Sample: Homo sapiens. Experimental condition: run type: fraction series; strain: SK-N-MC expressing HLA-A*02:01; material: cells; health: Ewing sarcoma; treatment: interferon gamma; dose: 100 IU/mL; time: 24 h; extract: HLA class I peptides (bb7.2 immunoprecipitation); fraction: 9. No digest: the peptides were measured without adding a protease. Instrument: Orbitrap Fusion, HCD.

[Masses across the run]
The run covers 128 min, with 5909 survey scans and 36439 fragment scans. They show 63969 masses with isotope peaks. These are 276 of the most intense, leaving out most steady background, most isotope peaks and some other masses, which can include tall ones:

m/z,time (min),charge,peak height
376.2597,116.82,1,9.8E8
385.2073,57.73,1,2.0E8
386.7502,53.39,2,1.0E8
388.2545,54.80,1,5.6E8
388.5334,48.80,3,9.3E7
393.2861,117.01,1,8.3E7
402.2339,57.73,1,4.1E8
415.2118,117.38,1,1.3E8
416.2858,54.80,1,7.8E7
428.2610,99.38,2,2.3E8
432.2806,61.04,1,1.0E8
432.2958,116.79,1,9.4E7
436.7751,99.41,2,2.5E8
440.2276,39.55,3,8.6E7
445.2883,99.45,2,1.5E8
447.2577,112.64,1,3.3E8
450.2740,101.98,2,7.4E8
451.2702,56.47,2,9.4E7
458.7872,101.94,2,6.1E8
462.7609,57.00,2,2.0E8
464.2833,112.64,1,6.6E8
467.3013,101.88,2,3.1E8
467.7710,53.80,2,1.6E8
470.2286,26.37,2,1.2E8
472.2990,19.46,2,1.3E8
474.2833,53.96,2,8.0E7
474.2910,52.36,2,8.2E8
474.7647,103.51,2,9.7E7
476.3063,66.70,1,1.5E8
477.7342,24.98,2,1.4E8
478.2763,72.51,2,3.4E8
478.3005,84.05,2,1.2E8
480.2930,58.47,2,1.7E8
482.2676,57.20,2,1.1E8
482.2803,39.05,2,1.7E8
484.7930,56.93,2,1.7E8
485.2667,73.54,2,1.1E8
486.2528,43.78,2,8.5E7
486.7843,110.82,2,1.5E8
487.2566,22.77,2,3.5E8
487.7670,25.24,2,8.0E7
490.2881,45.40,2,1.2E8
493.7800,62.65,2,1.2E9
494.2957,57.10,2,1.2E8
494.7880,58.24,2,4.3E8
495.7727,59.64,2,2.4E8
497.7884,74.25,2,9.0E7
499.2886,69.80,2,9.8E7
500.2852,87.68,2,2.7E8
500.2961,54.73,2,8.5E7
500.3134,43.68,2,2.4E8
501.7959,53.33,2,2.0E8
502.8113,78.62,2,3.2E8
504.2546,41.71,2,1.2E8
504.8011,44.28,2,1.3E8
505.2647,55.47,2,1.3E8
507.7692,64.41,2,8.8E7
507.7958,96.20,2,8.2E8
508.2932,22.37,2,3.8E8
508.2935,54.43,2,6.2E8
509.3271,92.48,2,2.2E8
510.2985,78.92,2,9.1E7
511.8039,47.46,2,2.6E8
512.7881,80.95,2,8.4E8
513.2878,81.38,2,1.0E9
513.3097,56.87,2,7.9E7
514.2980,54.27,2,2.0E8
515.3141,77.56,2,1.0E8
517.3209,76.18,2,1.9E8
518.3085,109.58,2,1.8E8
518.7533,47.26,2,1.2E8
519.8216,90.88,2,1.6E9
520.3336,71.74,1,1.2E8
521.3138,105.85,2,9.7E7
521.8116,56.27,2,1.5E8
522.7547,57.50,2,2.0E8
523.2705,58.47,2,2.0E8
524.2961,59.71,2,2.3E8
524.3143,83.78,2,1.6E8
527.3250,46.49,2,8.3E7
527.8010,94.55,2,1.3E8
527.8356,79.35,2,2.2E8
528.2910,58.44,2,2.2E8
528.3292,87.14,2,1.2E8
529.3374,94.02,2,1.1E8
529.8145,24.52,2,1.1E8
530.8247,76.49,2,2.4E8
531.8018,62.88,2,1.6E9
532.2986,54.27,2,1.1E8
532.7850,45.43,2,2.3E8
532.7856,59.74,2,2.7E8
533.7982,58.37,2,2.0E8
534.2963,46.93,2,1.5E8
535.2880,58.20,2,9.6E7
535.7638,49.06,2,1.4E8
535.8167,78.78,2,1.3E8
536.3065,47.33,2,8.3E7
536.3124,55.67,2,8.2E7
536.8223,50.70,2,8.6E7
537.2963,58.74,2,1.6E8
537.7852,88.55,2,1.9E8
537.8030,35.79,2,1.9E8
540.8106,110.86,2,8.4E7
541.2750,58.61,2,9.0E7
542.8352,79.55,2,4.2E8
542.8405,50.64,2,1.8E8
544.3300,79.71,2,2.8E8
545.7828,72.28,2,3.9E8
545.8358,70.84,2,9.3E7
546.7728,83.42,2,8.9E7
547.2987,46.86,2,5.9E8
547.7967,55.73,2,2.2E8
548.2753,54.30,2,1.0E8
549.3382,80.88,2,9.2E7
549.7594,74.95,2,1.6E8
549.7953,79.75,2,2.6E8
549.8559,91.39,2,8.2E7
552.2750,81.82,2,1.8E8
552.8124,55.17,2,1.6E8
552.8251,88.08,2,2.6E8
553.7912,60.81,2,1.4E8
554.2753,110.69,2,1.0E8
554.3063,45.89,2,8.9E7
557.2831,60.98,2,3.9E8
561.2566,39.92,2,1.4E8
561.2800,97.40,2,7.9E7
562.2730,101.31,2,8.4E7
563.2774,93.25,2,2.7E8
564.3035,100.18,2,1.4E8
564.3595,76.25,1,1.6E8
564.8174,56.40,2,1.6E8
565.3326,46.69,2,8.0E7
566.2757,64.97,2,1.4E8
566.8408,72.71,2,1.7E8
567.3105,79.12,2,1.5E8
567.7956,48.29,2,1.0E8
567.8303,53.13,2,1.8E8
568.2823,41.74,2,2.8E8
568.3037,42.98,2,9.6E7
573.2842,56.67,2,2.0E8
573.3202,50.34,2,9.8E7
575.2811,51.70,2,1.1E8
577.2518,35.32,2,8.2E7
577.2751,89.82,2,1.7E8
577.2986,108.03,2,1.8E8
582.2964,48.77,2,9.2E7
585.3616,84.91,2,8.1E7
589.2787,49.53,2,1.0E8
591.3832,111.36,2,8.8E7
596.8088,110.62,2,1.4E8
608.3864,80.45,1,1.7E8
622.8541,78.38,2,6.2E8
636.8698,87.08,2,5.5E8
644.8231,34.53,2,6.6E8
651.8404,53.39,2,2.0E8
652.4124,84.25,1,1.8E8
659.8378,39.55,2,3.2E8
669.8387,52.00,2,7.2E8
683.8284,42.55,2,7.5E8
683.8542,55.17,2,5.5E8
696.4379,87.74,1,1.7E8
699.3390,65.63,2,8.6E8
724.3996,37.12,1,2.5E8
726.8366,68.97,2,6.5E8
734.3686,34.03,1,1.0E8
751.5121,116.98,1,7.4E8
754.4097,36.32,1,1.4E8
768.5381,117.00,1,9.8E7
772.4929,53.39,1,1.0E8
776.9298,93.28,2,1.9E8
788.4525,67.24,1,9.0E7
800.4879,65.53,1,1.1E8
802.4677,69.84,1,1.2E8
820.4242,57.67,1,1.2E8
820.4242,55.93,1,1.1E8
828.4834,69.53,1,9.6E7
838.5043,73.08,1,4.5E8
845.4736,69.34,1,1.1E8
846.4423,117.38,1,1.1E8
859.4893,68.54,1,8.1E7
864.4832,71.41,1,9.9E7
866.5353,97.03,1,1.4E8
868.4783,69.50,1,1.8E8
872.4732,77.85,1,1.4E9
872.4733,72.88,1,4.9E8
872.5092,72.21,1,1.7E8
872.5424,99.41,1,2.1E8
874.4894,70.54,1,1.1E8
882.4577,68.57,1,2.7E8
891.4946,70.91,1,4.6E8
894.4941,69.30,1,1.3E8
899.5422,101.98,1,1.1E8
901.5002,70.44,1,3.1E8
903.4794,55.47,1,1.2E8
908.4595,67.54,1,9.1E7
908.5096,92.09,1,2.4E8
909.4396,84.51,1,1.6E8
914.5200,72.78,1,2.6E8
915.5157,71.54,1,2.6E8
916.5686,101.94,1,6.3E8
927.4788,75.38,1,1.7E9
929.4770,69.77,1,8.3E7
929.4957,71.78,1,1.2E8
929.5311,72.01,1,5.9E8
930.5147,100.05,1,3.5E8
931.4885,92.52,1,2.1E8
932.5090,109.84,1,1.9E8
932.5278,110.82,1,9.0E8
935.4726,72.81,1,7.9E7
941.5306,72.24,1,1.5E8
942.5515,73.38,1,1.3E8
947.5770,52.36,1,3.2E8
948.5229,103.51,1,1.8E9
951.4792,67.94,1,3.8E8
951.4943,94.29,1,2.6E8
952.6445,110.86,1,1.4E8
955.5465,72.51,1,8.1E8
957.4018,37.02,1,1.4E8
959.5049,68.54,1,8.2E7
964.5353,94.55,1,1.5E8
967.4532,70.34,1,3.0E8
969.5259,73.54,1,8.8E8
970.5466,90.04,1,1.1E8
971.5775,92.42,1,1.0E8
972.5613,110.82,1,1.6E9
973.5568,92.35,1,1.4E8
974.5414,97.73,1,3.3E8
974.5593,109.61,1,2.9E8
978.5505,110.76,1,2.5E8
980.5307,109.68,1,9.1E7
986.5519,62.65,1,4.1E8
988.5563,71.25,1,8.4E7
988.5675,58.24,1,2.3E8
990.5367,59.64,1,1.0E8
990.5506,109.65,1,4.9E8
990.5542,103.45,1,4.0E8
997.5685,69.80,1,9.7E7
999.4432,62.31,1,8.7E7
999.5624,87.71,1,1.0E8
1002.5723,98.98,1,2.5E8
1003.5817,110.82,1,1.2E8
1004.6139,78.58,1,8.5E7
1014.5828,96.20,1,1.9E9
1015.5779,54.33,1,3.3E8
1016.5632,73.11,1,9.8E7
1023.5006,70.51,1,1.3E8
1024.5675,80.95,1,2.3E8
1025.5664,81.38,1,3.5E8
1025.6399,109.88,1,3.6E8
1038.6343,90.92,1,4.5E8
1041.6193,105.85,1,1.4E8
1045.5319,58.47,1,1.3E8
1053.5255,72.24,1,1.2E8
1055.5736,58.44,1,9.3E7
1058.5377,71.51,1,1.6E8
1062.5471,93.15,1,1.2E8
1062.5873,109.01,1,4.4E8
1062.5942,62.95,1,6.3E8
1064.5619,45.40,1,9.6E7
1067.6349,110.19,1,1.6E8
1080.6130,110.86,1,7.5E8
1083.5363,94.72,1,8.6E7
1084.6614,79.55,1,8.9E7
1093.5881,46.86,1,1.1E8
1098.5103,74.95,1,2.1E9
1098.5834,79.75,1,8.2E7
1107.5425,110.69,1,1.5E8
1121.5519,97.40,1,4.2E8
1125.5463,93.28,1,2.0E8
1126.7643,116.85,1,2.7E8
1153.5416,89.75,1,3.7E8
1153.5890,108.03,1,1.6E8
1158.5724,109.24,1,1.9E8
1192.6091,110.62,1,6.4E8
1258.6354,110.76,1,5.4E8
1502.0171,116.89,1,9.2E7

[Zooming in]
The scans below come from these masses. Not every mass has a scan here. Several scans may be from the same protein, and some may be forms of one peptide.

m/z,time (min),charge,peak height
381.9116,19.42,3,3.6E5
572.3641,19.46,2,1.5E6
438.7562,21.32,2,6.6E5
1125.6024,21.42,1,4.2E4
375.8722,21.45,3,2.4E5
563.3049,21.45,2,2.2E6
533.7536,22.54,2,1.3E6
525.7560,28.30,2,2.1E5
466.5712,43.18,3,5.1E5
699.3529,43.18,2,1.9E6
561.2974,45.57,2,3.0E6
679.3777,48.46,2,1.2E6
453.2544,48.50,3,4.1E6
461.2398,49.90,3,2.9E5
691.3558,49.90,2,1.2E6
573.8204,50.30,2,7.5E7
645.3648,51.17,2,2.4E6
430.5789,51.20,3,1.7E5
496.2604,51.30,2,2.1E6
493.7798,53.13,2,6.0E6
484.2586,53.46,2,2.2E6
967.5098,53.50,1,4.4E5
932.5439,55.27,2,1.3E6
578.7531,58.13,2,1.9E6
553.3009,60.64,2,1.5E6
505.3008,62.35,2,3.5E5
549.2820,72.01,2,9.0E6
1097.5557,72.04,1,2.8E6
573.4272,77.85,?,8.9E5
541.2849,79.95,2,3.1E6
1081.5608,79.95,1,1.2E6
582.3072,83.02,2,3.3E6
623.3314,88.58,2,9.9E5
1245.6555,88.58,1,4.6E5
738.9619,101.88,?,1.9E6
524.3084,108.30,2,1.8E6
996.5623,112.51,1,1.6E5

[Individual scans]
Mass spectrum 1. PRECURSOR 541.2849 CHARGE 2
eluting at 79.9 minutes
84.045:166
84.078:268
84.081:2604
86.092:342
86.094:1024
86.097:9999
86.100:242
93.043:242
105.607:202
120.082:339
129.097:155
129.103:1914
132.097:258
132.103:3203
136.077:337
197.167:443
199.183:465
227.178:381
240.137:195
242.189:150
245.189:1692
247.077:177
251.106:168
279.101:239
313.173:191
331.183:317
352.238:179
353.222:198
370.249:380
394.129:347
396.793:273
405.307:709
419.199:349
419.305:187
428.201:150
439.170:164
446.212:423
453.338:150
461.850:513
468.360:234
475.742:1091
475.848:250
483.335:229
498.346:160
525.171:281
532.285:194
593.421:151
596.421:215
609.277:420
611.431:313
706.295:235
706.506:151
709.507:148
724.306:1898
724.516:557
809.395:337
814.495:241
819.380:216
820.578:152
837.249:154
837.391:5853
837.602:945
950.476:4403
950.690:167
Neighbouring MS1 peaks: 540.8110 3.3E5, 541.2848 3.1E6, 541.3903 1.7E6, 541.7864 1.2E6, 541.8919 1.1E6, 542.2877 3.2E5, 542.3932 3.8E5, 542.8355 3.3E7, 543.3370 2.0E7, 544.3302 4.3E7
Ion assignments: {"y1 +L": 132.103, "y2 +L": 245.189, "b3 +KAM": 331.183, "b4 +D": 446.212, "b5 +Y": 609.277, "b6 +D": 724.306, "b7 +L": 837.391, "b7^2": 419.199, "b8 +L": 950.476, "b8^2": 475.742, "y2-H2O": 227.178, "b3-H2O": 313.173, "b4-H2O": 428.201, "b6-H2O": 706.295, "b7-H2O": 819.380, "a7": 809.395, "prec-H2O^2": 532.285, "internal-MD": 247.077, "internal-DY-CO": 251.106, "internal-DY": 279.101, "internal-DYD": 394.129, "internal-MDYD": 525.171, "K-NH3 immonium": 84.081, "L/I immonium": 86.097, "Y immonium": 136.077}
Possible sequences:
- KAMDYDLLL - firm, 99%

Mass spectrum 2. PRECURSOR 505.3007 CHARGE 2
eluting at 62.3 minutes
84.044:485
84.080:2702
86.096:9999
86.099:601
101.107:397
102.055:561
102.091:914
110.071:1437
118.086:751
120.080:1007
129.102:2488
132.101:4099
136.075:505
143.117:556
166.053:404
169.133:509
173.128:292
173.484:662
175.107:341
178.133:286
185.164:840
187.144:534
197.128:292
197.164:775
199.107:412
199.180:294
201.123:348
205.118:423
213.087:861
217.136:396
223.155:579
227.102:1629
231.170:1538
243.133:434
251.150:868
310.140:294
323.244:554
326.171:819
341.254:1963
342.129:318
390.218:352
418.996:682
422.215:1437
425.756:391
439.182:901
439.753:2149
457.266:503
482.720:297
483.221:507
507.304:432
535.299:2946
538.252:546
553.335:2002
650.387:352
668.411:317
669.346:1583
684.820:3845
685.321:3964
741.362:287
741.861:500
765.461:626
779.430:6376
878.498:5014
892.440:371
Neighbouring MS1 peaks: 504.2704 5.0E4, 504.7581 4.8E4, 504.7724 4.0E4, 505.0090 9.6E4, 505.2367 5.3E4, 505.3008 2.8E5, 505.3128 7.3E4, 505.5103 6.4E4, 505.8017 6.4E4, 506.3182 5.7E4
Ion assignments: {"y1 +I": 132.101, "y2 +V": 231.170, "y4 +PE": 457.266, "y6 +PD": 669.346, "b3 +KVL": 341.254, "b5 +PD": 553.335, "b6 +P": 650.387, "b7 +E": 779.430, "b7^2": 390.218, "b8 +V": 878.498, "b8^2": 439.753, "b3-H2O": 323.244, "a1": 101.107, "internal-PE-CO": 199.107, "internal-PD": 213.087, "internal-PE": 227.102, "internal-PDP": 310.140, "internal-LPD": 326.171, "internal-DPE": 342.129, "internal-PDPE": 439.182, "internal-PDPEV": 538.252, "E-H2O immonium": 84.044, "K-NH3 immonium": 84.080, "L/I immonium": 86.096, "E immonium": 102.055}
Possible sequences:
- KVLPDPEVI - firm, 99%

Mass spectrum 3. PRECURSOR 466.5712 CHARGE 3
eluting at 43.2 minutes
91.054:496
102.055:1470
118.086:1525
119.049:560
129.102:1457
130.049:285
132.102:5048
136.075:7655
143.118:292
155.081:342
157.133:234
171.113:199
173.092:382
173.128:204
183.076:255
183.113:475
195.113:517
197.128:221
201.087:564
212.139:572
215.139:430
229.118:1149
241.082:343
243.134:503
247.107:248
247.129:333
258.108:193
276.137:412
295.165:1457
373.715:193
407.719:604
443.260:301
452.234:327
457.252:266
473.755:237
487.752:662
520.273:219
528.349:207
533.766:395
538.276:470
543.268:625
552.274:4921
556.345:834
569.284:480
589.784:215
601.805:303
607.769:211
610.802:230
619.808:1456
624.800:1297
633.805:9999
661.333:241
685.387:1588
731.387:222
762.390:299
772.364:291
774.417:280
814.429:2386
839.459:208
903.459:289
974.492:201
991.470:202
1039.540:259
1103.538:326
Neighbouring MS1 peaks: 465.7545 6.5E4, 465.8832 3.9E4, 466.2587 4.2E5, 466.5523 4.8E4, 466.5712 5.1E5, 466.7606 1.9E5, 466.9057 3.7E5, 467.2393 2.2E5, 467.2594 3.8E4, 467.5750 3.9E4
Ion assignments: {"y1 +L": 132.102, "y2 +Y": 295.165, "b2 +KM(+15.99)": 276.137, "b5 +KQE": 661.333, "b6 +L": 774.417, "b7 +E": 903.459, "b7^2": 452.234, "b8 +A": 974.492, "b8^2": 487.752, "b9 +E": 1103.538, "b9^2": 552.274, "b10^2 +Y": 633.805, "b2-CH4SO": 212.139, "b7-CH4SO": 839.459, "b9-CH4SO": 1039.540, "b9-H2O^2": 543.268, "b10-H2O^2": 624.800, "internal-EA-CO": 173.092, "internal-EA-H2O": 183.076, "internal-EA": 201.087, "internal-EL-CO": 215.139, "internal-EL": 243.134, "internal-QE": 258.108, "E immonium": 102.055, "Y immonium": 136.075}
Possible sequences:
- KM(+15.99)KQELEAEYL - firm, 99%

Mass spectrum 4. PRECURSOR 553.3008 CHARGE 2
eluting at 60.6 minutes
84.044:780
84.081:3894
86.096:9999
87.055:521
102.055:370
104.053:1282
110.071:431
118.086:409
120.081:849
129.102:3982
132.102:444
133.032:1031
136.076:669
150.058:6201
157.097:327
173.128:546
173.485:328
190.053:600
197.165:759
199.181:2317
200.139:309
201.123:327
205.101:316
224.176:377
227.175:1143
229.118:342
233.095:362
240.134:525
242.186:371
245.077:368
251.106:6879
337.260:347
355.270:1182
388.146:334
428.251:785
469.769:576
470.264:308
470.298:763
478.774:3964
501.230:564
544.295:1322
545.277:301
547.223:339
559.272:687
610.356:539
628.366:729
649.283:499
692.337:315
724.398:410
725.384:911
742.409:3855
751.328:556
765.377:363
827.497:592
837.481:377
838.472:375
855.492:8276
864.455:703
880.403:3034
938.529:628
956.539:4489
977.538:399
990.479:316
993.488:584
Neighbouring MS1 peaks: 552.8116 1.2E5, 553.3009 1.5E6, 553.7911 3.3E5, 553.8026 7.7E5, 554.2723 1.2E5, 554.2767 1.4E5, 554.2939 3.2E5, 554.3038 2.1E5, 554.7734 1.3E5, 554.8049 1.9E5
Ion assignments: {"y1 +M": 150.058, "y2 +T": 251.106, "y7": 751.328, "b2 +KL": 242.186, "b3 +I": 355.270, "b4 +D": 470.298, "b6 +GT": 628.366, "b7 +N": 742.409, "b8 +I": 855.492, "b8^2": 428.251, "b9 +T": 956.539, "b9^2": 478.774, "y2-H2O": 233.095, "b2-H2O": 224.176, "b3-H2O": 337.260, "b6-H2O": 610.356, "b7-H2O": 724.398, "b7-NH3": 725.384, "b8-H2O": 837.481, "b8-NH3": 838.472, "b9-H2O": 938.529, "b9-H2O^2": 469.769, "b9-NH3^2": 470.264, "a8": 827.497, "prec-H2O^2": 544.295, "internal-LI-CO": 199.181, "internal-ID-CO": 201.123, "internal-LI": 227.175, "internal-ID": 229.118, "internal-DGTN": 388.146, "K-NH3 immonium": 84.081, "L/I immonium": 86.096, "N immonium": 87.055, "M immonium": 104.053}
Possible sequences:
- KLIDGTNITM - firm, 99%

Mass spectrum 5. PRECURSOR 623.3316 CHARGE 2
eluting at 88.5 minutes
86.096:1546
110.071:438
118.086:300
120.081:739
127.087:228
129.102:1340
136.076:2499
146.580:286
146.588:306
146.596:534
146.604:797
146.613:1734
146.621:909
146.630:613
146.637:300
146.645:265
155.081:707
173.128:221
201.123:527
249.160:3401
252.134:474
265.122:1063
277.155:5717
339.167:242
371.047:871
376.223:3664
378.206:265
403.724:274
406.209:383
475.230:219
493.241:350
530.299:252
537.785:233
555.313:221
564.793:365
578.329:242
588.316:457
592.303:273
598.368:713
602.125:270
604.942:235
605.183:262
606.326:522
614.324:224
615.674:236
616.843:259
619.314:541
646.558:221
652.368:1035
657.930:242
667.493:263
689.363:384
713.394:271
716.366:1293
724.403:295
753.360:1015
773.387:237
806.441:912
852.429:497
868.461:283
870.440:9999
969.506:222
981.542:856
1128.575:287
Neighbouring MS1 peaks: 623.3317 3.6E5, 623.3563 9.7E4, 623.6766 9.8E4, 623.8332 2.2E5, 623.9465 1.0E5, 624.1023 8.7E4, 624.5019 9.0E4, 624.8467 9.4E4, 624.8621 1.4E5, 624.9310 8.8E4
Ion assignments: {"y1 +V": 118.086, "y2 +M(+15.99)": 265.122, "y3 +L": 378.206, "y6 +PGS": 619.314, "y7 +P": 716.366, "y8 +G": 773.387, "y9 +P": 870.440, "y10 +V": 969.506, "b2 +YL": 277.155, "b3 +V": 376.223, "b5 +PG": 530.299, "b7 +PP": 724.403, "b9 +GS": 868.461, "b10 +L": 981.542, "b11 +M(+15.99)": 1128.575, "y2-CH4SO": 201.123, "y6-CH4SO": 555.313, "y7-CH4SO": 652.368, "y9-CH4SO": 806.441, "y9-H2O": 852.429, "a2": 249.160, "prec-H2O^2": 614.324, "internal-PG-CO": 127.087, "internal-PG": 155.081, "internal-PGP": 252.134, "internal-PPGS": 339.167, "internal-PGPPG": 406.209, "internal-PGPPGS": 493.241, "L/I immonium": 86.096, "Y immonium": 136.076}
Possible sequences:
- YLVPGPPGSLM(+15.99)V - firm, 99%

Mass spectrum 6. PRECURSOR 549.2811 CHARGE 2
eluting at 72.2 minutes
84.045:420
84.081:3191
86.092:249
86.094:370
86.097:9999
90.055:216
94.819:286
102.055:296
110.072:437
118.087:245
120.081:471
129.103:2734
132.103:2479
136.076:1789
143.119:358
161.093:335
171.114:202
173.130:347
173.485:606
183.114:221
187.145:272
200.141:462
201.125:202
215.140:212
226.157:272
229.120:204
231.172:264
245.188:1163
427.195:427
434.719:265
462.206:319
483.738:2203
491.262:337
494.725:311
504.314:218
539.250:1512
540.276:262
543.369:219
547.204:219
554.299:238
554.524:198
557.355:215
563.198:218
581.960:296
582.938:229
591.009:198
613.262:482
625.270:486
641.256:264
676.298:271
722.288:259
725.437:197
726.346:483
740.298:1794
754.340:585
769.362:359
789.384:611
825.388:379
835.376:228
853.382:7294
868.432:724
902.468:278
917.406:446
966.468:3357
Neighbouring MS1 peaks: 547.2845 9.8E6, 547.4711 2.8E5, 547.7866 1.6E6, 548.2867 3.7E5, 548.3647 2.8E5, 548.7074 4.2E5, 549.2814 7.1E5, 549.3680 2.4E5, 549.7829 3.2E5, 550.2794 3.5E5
Compared with scan 1, this peptide measures about 15.99 Da heavier. Shared peaks include that scan's y1 and y2. Moved by the same mass, divided by the ion's charge: that scan's b4 to 462.206, b5 to 625.270, b6 to 740.298, b7 to 853.382, b7^2 to 427.195.
Ion assignments: {"y1 +L": 132.103, "y2 +L": 245.188, "b2 +KA": 200.141, "b4 +M(+15.99)D": 462.206, "b5 +Y": 625.270, "b6 +D": 740.298, "b7 +L": 853.382, "b7^2": 427.195, "b8 +L": 966.468, "b8^2": 483.738, "b2-NH3": 183.114, "b6-CH4SO": 676.298, "b6-H2O": 722.288, "b7-CH4SO": 789.384, "b7-H2O": 835.376, "b8-CH4SO": 902.468, "a7": 825.388, "prec-H2O^2": 540.276, "internal-DL-CO": 201.125, "internal-DL": 229.120, "K-NH3 immonium": 84.081, "L/I immonium": 86.097, "Y immonium": 136.076}
Possible sequences:
- KAM(+15.99)DYDLLL - firm, 99%

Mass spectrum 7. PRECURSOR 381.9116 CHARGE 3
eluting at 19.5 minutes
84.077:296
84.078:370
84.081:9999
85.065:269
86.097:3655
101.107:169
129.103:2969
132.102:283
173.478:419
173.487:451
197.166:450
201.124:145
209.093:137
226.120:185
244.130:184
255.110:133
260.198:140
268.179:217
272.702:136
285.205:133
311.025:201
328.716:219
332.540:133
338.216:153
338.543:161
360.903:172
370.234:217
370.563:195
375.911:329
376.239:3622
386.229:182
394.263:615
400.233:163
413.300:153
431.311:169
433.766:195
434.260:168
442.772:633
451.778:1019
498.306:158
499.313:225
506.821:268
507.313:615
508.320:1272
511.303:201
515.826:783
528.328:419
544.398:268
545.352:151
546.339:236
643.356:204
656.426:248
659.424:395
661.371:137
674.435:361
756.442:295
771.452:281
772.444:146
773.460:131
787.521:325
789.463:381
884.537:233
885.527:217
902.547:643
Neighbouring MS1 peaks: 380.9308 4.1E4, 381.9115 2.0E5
Ion assignments: {"y1 +I": 132.102, "y2 +K": 260.198, "y4 +RK": 544.398, "y4^2": 272.702, "y5 +D": 659.424, "y6 +K": 787.521, "y6^2": 394.263, "y7 +D": 902.547, "y7^2": 451.778, "y8^2 +L": 508.320, "b6": 756.442, "b7 +K": 884.537, "b7^2": 442.772, "b8^2 +K": 506.821, "y7-NH3": 885.527, "y8-H2O^2": 499.313, "b7-H2O^2": 433.766, "b7-NH3^2": 434.260, "b8-NH3^2": 498.306, "a1": 101.107, "prec-H2O^3": 375.911, "prec-NH3^3": 376.239, "internal-DK": 244.130, "internal-RK": 285.205, "internal-KDR": 400.233, "internal-RKK": 413.300, "internal-KDRK": 528.328, "K-NH3 immonium": 84.081, "L/I immonium": 86.097}
Possible sequences:
- KLDKDRKKI - firm, 99%

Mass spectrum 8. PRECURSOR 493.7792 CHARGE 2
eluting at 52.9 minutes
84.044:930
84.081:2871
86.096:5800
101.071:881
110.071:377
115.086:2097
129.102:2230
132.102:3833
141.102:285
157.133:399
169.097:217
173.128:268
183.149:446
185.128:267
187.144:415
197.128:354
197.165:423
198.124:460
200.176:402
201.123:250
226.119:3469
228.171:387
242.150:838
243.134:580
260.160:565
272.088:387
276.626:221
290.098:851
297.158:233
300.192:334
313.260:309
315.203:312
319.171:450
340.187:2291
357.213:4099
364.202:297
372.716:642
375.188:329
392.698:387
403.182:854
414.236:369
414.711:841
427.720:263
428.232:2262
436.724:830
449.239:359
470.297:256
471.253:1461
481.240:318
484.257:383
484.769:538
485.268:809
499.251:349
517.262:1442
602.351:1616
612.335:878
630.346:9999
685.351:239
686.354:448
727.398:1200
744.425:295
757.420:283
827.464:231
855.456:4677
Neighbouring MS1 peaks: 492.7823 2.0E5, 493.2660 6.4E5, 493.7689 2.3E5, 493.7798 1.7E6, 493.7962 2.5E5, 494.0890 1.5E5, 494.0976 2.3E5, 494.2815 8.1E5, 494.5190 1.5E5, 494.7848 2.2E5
Ion assignments: {"y1 +I": 132.102, "y2 +Q": 260.160, "y3 +P": 357.213, "y4 +L": 470.297, "b2 +KV": 228.171, "b3 +S": 315.203, "b5 +SD": 517.262, "b6 +L": 630.346, "b7 +P": 727.398, "b7^2": 364.202, "b8 +Q": 855.456, "b8^2": 428.232, "y2-H2O": 242.150, "y2-NH3": 243.134, "y3-NH3": 340.187, "b5-H2O": 499.251, "b6-H2O": 612.335, "a2": 200.176, "a6": 602.351, "a8": 827.464, "prec-H2O^2": 484.769, "prec-NH3^2": 485.268, "internal-PQ-CO": 198.124, "internal-PQ": 226.119, "internal-SSD-H2O": 272.088, "internal-SSD": 290.098, "internal-SSDL": 403.182, "Q-NH3 immonium": 84.044, "K-NH3 immonium": 84.081, "L/I immonium": 86.096, "Q immonium": 101.071}
Possible sequences:
- KVSSDLPQI - firm, 99%

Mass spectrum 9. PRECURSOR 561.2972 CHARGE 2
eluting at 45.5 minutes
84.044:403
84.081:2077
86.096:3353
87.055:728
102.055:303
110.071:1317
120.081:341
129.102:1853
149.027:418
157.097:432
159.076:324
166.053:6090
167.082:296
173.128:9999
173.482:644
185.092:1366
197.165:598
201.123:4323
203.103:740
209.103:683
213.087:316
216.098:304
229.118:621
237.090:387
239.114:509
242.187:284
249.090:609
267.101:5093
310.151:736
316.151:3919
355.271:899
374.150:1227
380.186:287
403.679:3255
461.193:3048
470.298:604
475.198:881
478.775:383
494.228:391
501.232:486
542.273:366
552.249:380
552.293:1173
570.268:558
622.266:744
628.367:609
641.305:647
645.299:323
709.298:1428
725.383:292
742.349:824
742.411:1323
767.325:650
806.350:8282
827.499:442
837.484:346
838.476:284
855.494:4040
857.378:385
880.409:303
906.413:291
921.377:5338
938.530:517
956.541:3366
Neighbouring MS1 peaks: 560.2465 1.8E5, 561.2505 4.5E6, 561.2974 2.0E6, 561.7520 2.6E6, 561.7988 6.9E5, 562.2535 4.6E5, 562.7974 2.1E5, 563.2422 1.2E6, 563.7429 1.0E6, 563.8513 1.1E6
Compared with scan 4, the neutral mass is about 15.99 Da heavier. The peaks in common include that scan's b2, b3, b4, b6, b7, b8, b9 and b9^2. Moved by the same mass: scan 4's y1 to 166.053, y2 to 267.101, y7 to 767.325.
Ion assignments: {"y1 +M(+15.99)": 166.053, "y2 +T": 267.101, "y3 +I": 380.186, "y4 +N": 494.228, "y7 +DGT": 767.325, "y8 +I": 880.409, "b2 +KL": 242.187, "b3 +I": 355.271, "b4 +D": 470.298, "b6 +GT": 628.367, "b7 +N": 742.411, "b8 +I": 855.494, "b9 +T": 956.541, "b9^2": 478.775, "y1-CH4SO": 102.055, "y2-CH4SO": 203.103, "y2-H2O": 249.090, "b7-NH3": 725.383, "b8-H2O": 837.484, "b8-NH3": 838.476, "b9-H2O": 938.530, "a8": 827.499, "prec-H2O^2": 552.293, "K-NH3 immonium": 84.081, "L/I immonium": 86.096, "N immonium": 87.055}
Possible sequences:
- KLIDGTNITM(+15.99) - firm, 99%
Another precursor seems to contribute: SLDPSFTHAM(+15.99) (2+, m/z 561.25): b2 201.123, y2 237.090, b3 316.151, y3 374.150, y4 475.198, y5 622.266, y6 709.298, y7 806.350, y8 921.377

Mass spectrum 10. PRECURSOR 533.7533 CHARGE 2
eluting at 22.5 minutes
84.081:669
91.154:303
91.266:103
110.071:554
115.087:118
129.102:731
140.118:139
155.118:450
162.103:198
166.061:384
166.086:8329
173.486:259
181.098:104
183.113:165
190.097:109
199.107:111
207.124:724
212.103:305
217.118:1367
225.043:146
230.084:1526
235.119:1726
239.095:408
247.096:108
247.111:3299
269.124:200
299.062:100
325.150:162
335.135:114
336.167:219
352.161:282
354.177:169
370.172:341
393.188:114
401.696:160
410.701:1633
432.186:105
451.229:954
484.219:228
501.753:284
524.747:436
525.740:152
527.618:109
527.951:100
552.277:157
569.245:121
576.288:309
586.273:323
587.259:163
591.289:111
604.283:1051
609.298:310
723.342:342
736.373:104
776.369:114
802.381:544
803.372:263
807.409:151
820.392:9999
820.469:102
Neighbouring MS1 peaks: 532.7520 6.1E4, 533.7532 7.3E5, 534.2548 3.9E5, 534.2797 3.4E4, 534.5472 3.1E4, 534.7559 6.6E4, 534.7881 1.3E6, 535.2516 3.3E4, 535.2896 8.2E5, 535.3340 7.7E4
Ion assignments: {"y2 +PT": 217.118, "y3 +H": 354.177, "y4 +P": 451.229, "y5 +T": 552.277, "y6 +G": 609.298, "y7 +N": 723.342, "y8 +P": 820.392, "y8^2": 410.701, "y9^2 +M(+15.99)": 484.219, "b2 +VM(+15.99)": 247.111, "y2-H2O": 199.107, "y3-H2O": 336.167, "y6-H2O": 591.289, "y8-H2O": 802.381, "y8-NH3": 803.372, "y8-H2O^2": 401.696, "b2-CH4SO": 183.113, "prec-CH4SO^2": 501.753, "prec-H2O^2": 524.747, "internal-PH-CO": 207.124, "internal-PN": 212.103, "internal-PH": 235.119, "internal-PNG": 269.124, "internal-PNGT": 370.172, "internal-GTPH": 393.188, "internal-PNGTPH": 604.283, "H immonium": 110.071}
Possible sequences:
- VM(+15.99)PNGTPHPT - firm, 99%

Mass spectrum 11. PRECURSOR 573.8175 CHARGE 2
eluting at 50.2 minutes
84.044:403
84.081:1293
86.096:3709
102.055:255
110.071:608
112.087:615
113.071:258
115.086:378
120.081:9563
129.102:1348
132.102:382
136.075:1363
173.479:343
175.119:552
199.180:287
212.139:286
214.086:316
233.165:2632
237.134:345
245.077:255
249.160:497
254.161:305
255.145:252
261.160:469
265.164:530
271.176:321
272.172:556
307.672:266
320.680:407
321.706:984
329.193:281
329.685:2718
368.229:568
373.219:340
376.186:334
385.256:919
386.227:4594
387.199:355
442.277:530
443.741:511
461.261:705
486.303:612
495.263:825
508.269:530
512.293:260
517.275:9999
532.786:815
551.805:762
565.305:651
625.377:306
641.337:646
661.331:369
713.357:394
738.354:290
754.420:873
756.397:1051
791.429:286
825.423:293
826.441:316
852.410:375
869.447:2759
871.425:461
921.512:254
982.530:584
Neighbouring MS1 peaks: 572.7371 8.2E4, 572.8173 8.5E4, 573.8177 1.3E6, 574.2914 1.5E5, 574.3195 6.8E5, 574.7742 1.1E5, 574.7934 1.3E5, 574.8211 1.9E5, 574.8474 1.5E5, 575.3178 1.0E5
Ion assignments: {"y1 +L": 132.102, "y3 +PR": 385.256, "y4 +T": 486.303, "y5^2 +R": 321.706, "y6^2 +E": 386.227, "y7^2 +D": 443.741, "b2 +FL": 261.160, "b3 +D": 376.186, "b5 +ER": 661.331, "b8^2 +TPR": 508.269, "y2-NH3": 271.176, "y3-NH3": 368.229, "y5-NH3": 625.377, "y6-NH3": 754.420, "y7-NH3": 869.447, "y8-NH3": 982.530, "a2": 233.165, "prec-NH3^2": 565.305, "internal-DE": 245.077, "internal-PR": 254.161, "internal-ERT": 387.199, "E-H2O immonium": 84.044, "L/I immonium": 86.096, "E immonium": 102.055, "R-NH3 immonium": 112.087, "F immonium": 120.081}
Possible sequences:
- FLDERTPRL - firm, 99%

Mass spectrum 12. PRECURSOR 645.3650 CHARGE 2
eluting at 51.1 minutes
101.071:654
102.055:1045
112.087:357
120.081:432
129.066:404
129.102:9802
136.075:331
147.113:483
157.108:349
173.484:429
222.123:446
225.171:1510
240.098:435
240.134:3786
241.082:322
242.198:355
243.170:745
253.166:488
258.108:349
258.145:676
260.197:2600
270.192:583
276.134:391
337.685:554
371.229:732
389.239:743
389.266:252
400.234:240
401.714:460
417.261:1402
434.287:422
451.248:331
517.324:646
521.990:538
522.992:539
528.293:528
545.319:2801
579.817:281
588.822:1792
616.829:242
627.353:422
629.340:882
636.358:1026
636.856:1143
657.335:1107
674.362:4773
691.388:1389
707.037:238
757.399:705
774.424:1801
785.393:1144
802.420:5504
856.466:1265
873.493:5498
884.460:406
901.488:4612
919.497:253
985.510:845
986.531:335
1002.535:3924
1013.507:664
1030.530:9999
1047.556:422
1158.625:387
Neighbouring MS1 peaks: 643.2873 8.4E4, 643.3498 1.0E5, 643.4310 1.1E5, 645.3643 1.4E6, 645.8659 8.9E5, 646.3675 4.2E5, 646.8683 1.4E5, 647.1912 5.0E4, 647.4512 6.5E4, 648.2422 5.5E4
Ion assignments: {"y2 +KL": 260.197, "y3 +E": 389.239, "b2 +RI": 270.192, "b3 +F": 417.261, "b4 +Q": 545.319, "b5 +E": 674.362, "b5^2": 337.685, "b6 +Q": 802.420, "b6^2": 401.714, "b7 +V": 901.488, "b7^2": 451.248, "b8 +E": 1030.530, "b9 +K": 1158.625, "b9^2": 579.817, "y2-NH3": 243.170, "y3-H2O": 371.229, "b2-NH3": 253.166, "b3-NH3": 400.234, "b4-NH3": 528.293, "b5-NH3": 657.335, "b6-NH3": 785.393, "b7-NH3": 884.460, "b8-NH3": 1013.507, "a2": 242.198, "a3": 389.266, "a4": 517.324, "a6": 774.424, "a7": 873.493, "a8": 1002.535, "prec-H2O^2": 636.358, "prec-NH3^2": 636.856, "internal-QE-H2O": 240.098, "internal-EK-H2O": 240.134, "internal-QE": 258.108, "internal-EK": 258.145, "internal-FQ": 276.134, "Q immonium": 101.071, "E immonium": 102.055, "R-NH3 immonium": 112.087, "F immonium": 120.081}
Possible sequences:
- RIFQEQVEKL - firm, 99%

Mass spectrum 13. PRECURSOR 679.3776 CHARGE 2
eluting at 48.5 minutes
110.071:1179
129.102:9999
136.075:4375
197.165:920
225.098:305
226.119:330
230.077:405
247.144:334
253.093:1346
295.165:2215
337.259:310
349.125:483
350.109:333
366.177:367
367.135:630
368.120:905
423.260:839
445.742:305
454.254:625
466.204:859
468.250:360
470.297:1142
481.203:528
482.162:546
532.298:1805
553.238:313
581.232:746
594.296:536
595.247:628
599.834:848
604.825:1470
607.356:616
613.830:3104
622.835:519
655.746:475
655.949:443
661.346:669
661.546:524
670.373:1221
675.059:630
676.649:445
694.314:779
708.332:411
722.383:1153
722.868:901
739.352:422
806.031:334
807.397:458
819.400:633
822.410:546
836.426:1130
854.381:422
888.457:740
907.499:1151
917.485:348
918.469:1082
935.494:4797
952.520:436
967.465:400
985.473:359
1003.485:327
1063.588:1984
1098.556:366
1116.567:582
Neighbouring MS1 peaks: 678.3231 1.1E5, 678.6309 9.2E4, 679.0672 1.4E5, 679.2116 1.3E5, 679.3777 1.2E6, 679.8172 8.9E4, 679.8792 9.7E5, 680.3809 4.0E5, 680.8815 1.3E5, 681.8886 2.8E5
Ion assignments: {"y2 +YL": 295.165, "y3 +K": 423.260, "y7": 888.457, "y8 +D": 1003.485, "y9 +L": 1116.567, "b4": 470.297, "b5 +H": 607.356, "b6 +D": 722.383, "b7 +N": 836.426, "b8 +V": 935.494, "b8^2": 468.250, "b9 +K": 1063.588, "b9^2": 532.298, "b10^2 +Y": 613.830, "y8-H2O": 985.473, "y9-H2O": 1098.556, "b3-H2O": 337.259, "b7-NH3": 819.400, "b8-H2O": 917.485, "b8-NH3": 918.469, "b10-H2O^2": 604.825, "a8": 907.499, "prec-H2O^2": 670.373, "internal-DH-CO": 225.098, "internal-DN": 230.077, "internal-DH": 253.093, "internal-LDH": 366.177, "internal-HDN": 367.135, "internal-DHD": 368.120, "internal-HDNV": 466.204, "internal-LDHD": 481.203, "internal-DHDN": 482.162, "H immonium": 110.071, "Y immonium": 136.075}
Possible sequences:
- KLLDHDNVKYL - firm, 99%

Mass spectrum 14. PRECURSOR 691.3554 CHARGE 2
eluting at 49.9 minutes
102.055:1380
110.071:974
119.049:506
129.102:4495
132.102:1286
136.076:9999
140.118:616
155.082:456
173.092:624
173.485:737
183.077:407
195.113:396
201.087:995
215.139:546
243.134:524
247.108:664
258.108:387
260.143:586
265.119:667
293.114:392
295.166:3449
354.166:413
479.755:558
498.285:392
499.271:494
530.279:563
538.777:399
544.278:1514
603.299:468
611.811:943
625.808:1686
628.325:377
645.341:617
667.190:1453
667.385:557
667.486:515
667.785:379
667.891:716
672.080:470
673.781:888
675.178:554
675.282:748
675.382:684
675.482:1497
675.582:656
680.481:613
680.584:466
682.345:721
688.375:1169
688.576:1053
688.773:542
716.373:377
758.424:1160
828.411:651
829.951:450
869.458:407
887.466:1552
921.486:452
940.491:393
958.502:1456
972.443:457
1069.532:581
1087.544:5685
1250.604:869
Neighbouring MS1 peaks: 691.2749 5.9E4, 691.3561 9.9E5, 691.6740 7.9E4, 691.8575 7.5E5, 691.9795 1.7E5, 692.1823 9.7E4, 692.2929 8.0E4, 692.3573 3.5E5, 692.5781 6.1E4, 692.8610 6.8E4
Relative to scan 3, this peptide measures about 16.00 Da lighter. Shared peaks include that scan's y1 and y2. Moved by the same mass: that scan's b2 to 260.143, b5 to 645.341, b6 to 758.424, b7 to 887.466, b8 to 958.502.
Ion assignments: {"y1 +L": 132.102, "y2 +Y": 295.166, "b2 +KM": 260.143, "b5 +KQE": 645.341, "b6 +L": 758.424, "b7 +E": 887.466, "b8 +A": 958.502, "b8^2": 479.755, "b9 +E": 1087.544, "b9^2": 544.278, "b10 +Y": 1250.604, "b10^2": 625.808, "b4-H2O": 498.285, "b4-NH3": 499.271, "b7-H2O": 869.458, "b8-H2O": 940.491, "b9-H2O": 1069.532, "prec-H2O^2": 682.345, "internal-EA-CO": 173.092, "internal-EA-H2O": 183.077, "internal-EA": 201.087, "internal-EL-CO": 215.139, "internal-EL": 243.134, "internal-QE": 258.108, "internal-EY-CO": 265.119, "internal-EY": 293.114, "E immonium": 102.055, "Y immonium": 136.076}
Possible sequences:
- KMKQELEAEYL - firm, 99%

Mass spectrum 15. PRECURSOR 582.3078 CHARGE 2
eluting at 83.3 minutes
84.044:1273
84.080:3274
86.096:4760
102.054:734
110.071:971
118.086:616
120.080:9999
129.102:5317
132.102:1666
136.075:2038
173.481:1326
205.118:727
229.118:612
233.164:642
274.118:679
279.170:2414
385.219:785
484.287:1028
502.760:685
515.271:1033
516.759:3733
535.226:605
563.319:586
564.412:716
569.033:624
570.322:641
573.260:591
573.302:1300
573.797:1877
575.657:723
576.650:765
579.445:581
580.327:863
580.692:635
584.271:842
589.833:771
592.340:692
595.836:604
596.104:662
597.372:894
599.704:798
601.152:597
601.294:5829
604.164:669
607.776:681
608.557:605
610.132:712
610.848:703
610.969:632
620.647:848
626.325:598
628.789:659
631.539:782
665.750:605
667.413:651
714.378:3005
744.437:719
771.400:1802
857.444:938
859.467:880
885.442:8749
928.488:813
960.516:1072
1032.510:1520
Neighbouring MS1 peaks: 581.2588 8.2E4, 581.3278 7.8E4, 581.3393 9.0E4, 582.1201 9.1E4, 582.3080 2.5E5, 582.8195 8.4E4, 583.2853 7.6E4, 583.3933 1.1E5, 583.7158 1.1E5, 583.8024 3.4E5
Ion assignments: {"y1 +L": 132.102, "y2 +F": 279.170, "y5 +IGN": 563.319, "b3 +RLD": 385.219, "b5 +TD": 601.294, "b6 +I": 714.378, "b7 +G": 771.400, "b8 +N": 885.442, "b9 +F": 1032.510, "b9^2": 516.759, "b5-NH3": 584.271, "a8": 857.444, "prec-H2O^2": 573.302, "prec-NH3^2": 573.797, "internal-LD": 229.118, "L/I immonium": 86.096, "F immonium": 120.080}
Possible sequences:
- RLDTDIGNFL - firm, 99%

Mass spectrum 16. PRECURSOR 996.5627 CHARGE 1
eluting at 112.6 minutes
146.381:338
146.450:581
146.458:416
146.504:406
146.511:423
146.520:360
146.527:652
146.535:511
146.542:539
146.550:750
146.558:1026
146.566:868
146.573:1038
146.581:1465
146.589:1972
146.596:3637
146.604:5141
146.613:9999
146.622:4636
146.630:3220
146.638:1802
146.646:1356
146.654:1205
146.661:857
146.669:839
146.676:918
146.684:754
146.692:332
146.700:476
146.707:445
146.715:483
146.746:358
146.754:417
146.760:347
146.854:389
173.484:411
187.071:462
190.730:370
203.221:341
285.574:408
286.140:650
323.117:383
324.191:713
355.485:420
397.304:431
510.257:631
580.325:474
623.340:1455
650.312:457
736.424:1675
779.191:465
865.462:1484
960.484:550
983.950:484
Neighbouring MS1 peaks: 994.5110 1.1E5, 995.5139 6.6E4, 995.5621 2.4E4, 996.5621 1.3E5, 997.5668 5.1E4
Ion assignments: {"b3 +(-17.03)-QLV": 324.191, "b5 +GE": 510.257, "b6 +L": 623.340, "b7 +L": 736.424, "b8 +E": 865.462}
Possible sequences:
- (-17.03)-QLVGELLEL - good, 90%

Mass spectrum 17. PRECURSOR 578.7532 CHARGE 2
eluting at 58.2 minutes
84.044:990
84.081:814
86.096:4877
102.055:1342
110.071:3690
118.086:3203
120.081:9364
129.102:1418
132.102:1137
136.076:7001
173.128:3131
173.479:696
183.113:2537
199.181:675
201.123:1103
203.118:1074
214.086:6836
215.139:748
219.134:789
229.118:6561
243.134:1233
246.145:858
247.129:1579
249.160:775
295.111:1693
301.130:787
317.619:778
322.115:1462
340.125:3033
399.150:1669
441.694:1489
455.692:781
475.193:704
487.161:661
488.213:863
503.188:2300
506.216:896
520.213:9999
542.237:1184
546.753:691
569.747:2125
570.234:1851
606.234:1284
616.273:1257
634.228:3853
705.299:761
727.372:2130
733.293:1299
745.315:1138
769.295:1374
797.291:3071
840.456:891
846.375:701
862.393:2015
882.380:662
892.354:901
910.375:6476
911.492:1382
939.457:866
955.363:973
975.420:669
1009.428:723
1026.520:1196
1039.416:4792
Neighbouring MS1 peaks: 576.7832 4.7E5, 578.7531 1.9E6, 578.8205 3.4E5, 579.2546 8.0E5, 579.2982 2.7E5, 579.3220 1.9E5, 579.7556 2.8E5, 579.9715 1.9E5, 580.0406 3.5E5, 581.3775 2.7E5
Ion assignments: {"y1 +V": 118.086, "y2 +E": 247.129, "y7": 862.393, "y8 +M(+15.99)": 1009.428, "b2 +FM(+15.99)": 295.111, "b5 +SDH": 634.228, "b5^2": 317.619, "b6 +Y": 797.291, "b6^2": 399.150, "b7 +L": 910.375, "b7^2": 455.692, "b8 +E": 1039.416, "b8^2": 520.213, "y2-H2O": 229.118, "b6-CH4SO": 733.293, "b7-CH4SO": 846.375, "b8-CH4SO": 975.420, "a5": 606.234, "a6": 769.295, "a7": 882.380, "prec-CH4SO^2": 546.753, "prec-H2O^2": 569.747, "prec-NH3^2": 570.234, "internal-LE-CO": 215.139, "internal-LE": 243.134, "internal-HY": 301.130, "internal-SDH-H2O": 322.115, "internal-SDH": 340.125, "internal-M(+15.99)SDH": 487.161, "internal-SDHY": 503.188, "E-H2O immonium": 84.044, "L/I immonium": 86.096, "E immonium": 102.055, "H immonium": 110.071, "F immonium": 120.081, "Y immonium": 136.076}
Possible sequences:
- FM(+15.99)SDHYLEV - firm, 99%

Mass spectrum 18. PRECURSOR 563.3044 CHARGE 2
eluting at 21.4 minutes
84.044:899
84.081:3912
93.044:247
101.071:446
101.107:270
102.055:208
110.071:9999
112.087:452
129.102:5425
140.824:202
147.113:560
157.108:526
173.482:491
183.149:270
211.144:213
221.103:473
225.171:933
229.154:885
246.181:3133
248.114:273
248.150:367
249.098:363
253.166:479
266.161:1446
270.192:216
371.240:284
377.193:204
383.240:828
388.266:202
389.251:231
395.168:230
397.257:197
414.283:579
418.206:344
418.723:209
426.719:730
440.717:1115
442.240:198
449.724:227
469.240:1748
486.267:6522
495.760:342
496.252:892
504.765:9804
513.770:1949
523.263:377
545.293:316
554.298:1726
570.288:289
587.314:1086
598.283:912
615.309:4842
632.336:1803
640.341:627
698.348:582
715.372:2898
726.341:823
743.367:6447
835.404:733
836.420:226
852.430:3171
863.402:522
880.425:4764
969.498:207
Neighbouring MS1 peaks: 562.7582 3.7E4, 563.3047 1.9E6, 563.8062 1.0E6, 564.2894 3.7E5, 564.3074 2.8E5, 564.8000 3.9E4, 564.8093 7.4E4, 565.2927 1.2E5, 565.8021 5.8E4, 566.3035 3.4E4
Ion assignments: {"y2 +KV": 246.181, "y3 +H": 383.240, "y5 +EQ": 640.341, "y8 +LTD": 969.498, "b2 +RL": 270.192, "b3 +T": 371.240, "b4 +D": 486.267, "b5 +E": 615.309, "b6 +Q": 743.367, "b7 +H": 880.425, "b7^2": 440.717, "b8^2 +K": 504.765, "y2-NH3": 229.154, "b2-NH3": 253.166, "b4-NH3": 469.240, "b5-NH3": 598.283, "b6-NH3": 726.341, "b7-NH3": 863.402, "b8-H2O^2": 495.760, "b8-NH3^2": 496.252, "a5": 587.314, "a6": 715.372, "a7": 852.430, "prec-H2O^2": 554.298, "internal-HK": 266.161, "internal-EQH": 395.168, "internal-EQHK": 523.263, "E-H2O immonium": 84.044, "K-NH3 immonium": 84.081, "Q immonium": 101.071, "K immonium": 101.107, "E immonium": 102.055, "H immonium": 110.071, "R-NH3 immonium": 112.087}
Possible sequences:
- RLTDEQHKV - firm, 99%

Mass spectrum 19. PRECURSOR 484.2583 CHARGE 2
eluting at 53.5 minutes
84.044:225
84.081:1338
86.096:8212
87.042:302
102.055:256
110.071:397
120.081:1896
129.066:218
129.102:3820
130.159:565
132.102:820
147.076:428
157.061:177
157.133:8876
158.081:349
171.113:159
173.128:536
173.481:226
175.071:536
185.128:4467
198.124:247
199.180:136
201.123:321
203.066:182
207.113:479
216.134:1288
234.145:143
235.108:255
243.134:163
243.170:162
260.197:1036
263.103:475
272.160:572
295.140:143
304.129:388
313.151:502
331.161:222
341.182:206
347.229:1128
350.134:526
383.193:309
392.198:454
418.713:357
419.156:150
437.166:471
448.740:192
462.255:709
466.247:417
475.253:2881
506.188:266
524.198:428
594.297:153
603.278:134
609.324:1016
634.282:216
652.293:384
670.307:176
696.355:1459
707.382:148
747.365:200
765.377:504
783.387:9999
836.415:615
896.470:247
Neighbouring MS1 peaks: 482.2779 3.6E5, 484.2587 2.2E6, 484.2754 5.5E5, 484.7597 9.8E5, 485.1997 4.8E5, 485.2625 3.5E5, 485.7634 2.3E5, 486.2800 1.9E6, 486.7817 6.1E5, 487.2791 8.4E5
Ion assignments: {"y1 +L": 132.102, "y2 +K": 260.197, "y3 +S": 347.229, "y4 +D": 462.255, "y5 +F": 609.324, "y6 +S": 696.355, "y7 +S": 783.387, "y7^2": 392.198, "y8 +L": 896.470, "y8^2": 448.740, "b2 +AL": 185.128, "b3 +S": 272.160, "b8": 836.415, "b8^2": 418.713, "y2-NH3": 243.170, "y7-H2O": 765.377, "y7-H2O^2": 383.193, "b4-H2O": 341.182, "b6-H2O": 603.278, "a2": 157.133, "prec-H2O^2": 475.253, "internal-SS-CO": 147.076, "internal-SS-H2O": 157.061, "internal-LS-CO": 173.128, "internal-SS": 175.071, "internal-SK-H2O": 198.124, "internal-LS": 201.123, "internal-DS": 203.066, "internal-SF-CO": 207.113, "internal-SK": 216.134, "internal-SF": 235.108, "internal-FD": 263.103, "internal-DSK-H2O": 313.151, "internal-DSK": 331.161, "internal-SFD": 350.134, "internal-SSFD": 437.166, "K-NH3 immonium": 84.081, "L/I immonium": 86.096, "F immonium": 120.081}
Possible sequences:
- ALSSFDSKL - firm, 99%

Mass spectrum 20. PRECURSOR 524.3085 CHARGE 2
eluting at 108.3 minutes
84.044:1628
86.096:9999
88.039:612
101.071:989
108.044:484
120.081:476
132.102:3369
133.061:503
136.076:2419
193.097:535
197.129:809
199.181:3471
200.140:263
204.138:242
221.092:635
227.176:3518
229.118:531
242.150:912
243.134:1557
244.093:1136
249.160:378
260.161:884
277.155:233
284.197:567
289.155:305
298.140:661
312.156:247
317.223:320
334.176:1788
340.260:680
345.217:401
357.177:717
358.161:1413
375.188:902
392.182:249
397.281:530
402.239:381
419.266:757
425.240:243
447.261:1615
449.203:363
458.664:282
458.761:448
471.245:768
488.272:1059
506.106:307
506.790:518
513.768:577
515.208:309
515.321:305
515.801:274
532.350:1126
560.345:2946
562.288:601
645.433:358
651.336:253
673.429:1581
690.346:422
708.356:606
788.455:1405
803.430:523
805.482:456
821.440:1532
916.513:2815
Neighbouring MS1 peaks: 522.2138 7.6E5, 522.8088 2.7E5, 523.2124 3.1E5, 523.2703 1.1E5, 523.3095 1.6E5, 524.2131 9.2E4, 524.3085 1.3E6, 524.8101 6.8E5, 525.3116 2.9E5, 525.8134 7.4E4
Ion assignments: {"y1 +L": 132.102, "y2 +Q": 260.161, "y3 +D": 375.188, "y4 +L": 488.272, "y5 +Y": 651.336, "y6 +G": 708.356, "y7 +L": 821.440, "b2 +IL": 227.176, "b3 +L": 340.260, "b4 +G": 397.281, "b5 +Y": 560.345, "b6 +L": 673.429, "b7 +D": 788.455, "b8 +Q": 916.513, "y2-H2O": 242.150, "y2-NH3": 243.134, "y3-H2O": 357.177, "y3-NH3": 358.161, "y4-NH3": 471.245, "y6-H2O": 690.346, "y7-H2O": 803.430, "a2": 199.181, "a5": 532.350, "a6": 645.433, "internal-GY-CO": 193.097, "internal-GY": 221.092, "internal-LD": 229.118, "internal-DQ": 244.093, "internal-YL-CO": 249.160, "internal-YL": 277.155, "internal-LLG": 284.197, "internal-LGY": 334.176, "internal-YLD": 392.182, "internal-LLGY": 447.261, "internal-GYLD": 449.203, "Q-NH3 immonium": 84.044, "L/I immonium": 86.096, "D immonium": 88.039, "Q immonium": 101.071, "Y immonium": 136.076}
Possible sequences:
- ILLGYLDQL - firm, 99%

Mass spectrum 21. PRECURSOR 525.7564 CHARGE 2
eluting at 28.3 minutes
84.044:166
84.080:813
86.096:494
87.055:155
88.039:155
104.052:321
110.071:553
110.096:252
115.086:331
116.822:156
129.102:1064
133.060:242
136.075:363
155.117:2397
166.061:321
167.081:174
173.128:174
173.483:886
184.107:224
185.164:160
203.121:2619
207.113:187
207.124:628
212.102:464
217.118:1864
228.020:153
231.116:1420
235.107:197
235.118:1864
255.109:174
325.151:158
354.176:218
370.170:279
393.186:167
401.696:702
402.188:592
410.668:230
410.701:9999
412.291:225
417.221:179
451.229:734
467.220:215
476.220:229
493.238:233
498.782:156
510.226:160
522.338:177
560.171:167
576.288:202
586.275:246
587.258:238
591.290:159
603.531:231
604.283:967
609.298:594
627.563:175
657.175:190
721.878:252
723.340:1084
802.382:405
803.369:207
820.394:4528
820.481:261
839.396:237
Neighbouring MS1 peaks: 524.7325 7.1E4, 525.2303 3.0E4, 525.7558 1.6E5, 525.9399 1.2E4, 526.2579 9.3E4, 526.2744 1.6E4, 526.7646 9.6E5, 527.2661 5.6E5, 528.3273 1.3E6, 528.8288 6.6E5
Compared with scan 10, the neutral mass is about 15.99 Da lighter. Recurring here: that scan's y2, y3, y4, y6, y7, y8 and y8^2. Moved by the same mass, divided by the ion's charge: scan 10's b2 to 231.116, y9^2 to 476.220.
Ion assignments: {"y2 +PT": 217.118, "y3 +H": 354.176, "y4 +P": 451.229, "y6 +GT": 609.298, "y7 +N": 723.340, "y8 +P": 820.394, "y8^2": 410.701, "y9^2 +M": 476.220, "b2 +VM": 231.116, "y6-H2O": 591.290, "y8-H2O": 802.382, "y8-NH3": 803.369, "y8-H2O^2": 401.696, "y8-NH3^2": 402.188, "y9-H2O^2": 467.220, "a2": 203.121, "internal-PN-CO": 184.107, "internal-PH-CO": 207.124, "internal-PN": 212.102, "internal-PH": 235.118, "internal-PNGT": 370.170, "internal-GTPH": 393.186, "internal-PNGTPH": 604.283, "N immonium": 87.055, "M immonium": 104.052, "H immonium": 110.071}
Possible sequences:
- VMPNGTPHPT - firm, 99%

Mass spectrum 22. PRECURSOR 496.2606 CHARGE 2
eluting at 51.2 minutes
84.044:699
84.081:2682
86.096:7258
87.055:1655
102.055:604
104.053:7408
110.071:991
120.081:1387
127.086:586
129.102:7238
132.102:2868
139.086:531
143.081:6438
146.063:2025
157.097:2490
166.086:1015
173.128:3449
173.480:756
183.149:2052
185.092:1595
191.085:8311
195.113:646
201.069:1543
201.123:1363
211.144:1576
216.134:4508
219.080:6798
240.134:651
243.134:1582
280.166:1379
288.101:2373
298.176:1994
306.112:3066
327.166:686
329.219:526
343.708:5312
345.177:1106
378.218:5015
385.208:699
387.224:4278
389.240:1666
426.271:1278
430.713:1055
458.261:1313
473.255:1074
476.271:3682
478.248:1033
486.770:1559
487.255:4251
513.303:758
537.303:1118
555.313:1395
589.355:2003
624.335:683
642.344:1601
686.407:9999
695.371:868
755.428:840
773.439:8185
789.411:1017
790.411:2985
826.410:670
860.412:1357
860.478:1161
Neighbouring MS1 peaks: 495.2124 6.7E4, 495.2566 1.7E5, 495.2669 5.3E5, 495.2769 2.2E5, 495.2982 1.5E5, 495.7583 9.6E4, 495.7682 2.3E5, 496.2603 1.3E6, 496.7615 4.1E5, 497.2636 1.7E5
Ion assignments: {"y1 +L": 132.102, "y3 +KE": 389.240, "y4 +S": 476.271, "y5 +L": 589.355, "y6 +P": 686.407, "y6^2": 343.708, "y7 +S": 773.439, "y7^2": 387.224, "y8 +S": 860.478, "b2 +MS": 219.080, "b3 +S": 306.112, "b8": 860.412, "b8^2": 430.713, "y2-H2O": 243.134, "y4-H2O": 458.261, "y7-H2O": 755.428, "y7-H2O^2": 378.218, "b2-H2O": 201.069, "b3-H2O": 288.101, "a2": 191.085, "prec-H2O^2": 487.255, "internal-SP-CO": 157.097, "internal-LS-CO": 173.128, "internal-PL-CO": 183.149, "internal-SP": 185.092, "internal-LS": 201.123, "internal-PL": 211.144, "internal-SK": 216.134, "internal-SPL-H2O": 280.166, "internal-SPL": 298.176, "internal-SKE-H2O": 327.166, "internal-LSK": 329.219, "internal-SKE": 345.177, "internal-SSPL": 385.208, "internal-PLSK": 426.271, "internal-PLSKE": 555.313, "E-H2O immonium": 84.044, "K-NH3 immonium": 84.081, "L/I immonium": 86.096, "E immonium": 102.055, "M immonium": 104.053}
Possible sequences:
- MSSPLSKEL - firm, 99%

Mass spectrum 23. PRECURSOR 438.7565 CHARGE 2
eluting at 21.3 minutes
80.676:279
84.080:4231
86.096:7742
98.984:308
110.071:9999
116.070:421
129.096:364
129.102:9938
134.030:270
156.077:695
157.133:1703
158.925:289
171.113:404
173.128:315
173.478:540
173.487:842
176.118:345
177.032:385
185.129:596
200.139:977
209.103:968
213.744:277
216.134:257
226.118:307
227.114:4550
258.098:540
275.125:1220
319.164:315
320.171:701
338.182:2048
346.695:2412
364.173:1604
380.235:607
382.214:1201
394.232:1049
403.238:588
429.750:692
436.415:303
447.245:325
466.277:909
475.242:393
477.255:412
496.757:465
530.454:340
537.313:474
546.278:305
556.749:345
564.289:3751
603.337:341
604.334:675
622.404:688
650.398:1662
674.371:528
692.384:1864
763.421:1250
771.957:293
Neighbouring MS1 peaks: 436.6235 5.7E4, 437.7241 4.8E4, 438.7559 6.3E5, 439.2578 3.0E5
Ion assignments: {"y2 +HA": 227.114, "y3 +H": 364.173, "y4 +I": 477.255, "y5 +S": 564.289, "y6 +K": 692.384, "y6^2": 346.695, "y7 +A": 763.421, "y7^2": 382.214, "b2 +LA": 185.129, "b6": 650.398, "b7^2 +H": 394.232, "y2-H2O": 209.103, "y5-H2O": 546.278, "y6-H2O": 674.371, "y6-NH3^2": 338.182, "a2": 157.133, "a6": 622.404, "prec-H2O^2": 429.750, "internal-AK": 200.139, "internal-KS": 216.134, "internal-HH": 275.125, "internal-KSIH": 466.277, "internal-SIHH": 475.242, "K-NH3 immonium": 84.080, "L/I immonium": 86.096, "H immonium": 110.071}
Possible sequences:
- LAKSIHHA - firm, 99%

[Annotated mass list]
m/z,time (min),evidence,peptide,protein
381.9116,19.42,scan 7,KLDKDRKKI,RPL26L1 (or a close relative)
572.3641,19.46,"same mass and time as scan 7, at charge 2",KLDKDRKKI,RPL26L1 (or a close relative)
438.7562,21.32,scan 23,LAKSIHHA,RPS9
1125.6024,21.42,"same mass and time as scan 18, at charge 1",RLTDEQHKV,ERCC6
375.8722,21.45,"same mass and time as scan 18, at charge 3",RLTDEQHKV,ERCC6
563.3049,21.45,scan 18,RLTDEQHKV,ERCC6
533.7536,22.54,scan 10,VM(+15.99)PNGTPHPT,QKI
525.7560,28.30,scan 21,VMPNGTPHPT,QKI
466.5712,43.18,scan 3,KM(+15.99)KQELEAEYL,SNX5 (or a close relative)
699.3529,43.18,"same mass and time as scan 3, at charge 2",KM(+15.99)KQELEAEYL,SNX5 (or a close relative)
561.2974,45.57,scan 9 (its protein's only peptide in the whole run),KLIDGTNITM(+15.99),KATNIP (rests on one peptide)
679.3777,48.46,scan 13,KLLDHDNVKYL,GDAP1
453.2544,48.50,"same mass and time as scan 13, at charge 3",KLLDHDNVKYL,GDAP1
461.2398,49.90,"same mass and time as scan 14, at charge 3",KMKQELEAEYL,SNX5 (or a close relative)
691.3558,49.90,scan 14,KMKQELEAEYL,SNX5 (or a close relative)
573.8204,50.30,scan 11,FLDERTPRL,GDAP1
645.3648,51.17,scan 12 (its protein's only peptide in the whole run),RIFQEQVEKL,NR2F2 (or a close relative) (rests on one peptide)
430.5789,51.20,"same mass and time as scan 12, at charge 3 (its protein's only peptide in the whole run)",RIFQEQVEKL,NR2F2 (or a close relative) (rests on one peptide)
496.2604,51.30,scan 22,MSSPLSKEL,RPL26L1 (or a close relative)
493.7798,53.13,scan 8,KVSSDLPQI,NYNRIN
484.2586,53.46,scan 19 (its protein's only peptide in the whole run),ALSSFDSKL,TUB (rests on one peptide)
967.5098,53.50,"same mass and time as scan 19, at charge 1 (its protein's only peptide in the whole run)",ALSSFDSKL,TUB (rests on one peptide)
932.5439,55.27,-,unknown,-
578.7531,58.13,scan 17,FM(+15.99)SDHYLEV,KBTBD11
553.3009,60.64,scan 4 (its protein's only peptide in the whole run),KLIDGTNITM,KATNIP (rests on one peptide)
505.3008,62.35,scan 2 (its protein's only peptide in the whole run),KVLPDPEVI,NEO1 (rests on one peptide)
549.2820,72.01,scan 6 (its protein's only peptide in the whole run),KAM(+15.99)DYDLLL,LAMB2 (rests on one peptide)
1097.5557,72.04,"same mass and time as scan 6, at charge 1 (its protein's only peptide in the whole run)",KAM(+15.99)DYDLLL,LAMB2 (rests on one peptide)
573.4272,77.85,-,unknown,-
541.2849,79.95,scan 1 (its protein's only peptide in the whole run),KAMDYDLLL,LAMB2 (rests on one peptide)
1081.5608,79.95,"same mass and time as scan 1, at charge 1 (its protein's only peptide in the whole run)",KAMDYDLLL,LAMB2 (rests on one peptide)
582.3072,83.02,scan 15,RLDTDIGNFL,NYNRIN
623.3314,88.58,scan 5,YLVPGPPGSLM(+15.99)V,NYNRIN
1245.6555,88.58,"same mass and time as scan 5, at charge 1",YLVPGPPGSLM(+15.99)V,NYNRIN
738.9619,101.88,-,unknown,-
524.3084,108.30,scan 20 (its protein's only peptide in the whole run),ILLGYLDQL,DNAJC16 (rests on one peptide)
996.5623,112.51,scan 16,(-17.03)-QLVGELLEL,NYNRIN

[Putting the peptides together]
- Scans 5, 8, 15 and 16: 4 peptides of Protein NYNRIN (NYNRIN, Q9P2P1). These scans cover residues 109-120, 471-479, 949-958 and 1792-1800 of its 1898 residues.
- Scans 7 and 22: 2 peptides of Ribosomal protein uL24-like (RPL26L1, Q9UNX3). These scans cover residues 30-38 and 110-118 of its 145 residues. Each could also come from a close relative.
- Scans 11 and 13: 2 peptides of Ganglioside-induced differentiation-associated protein 1 (GDAP1, Q8TB36). These scans cover residues 101-109 and 195-205 of its 358 residues.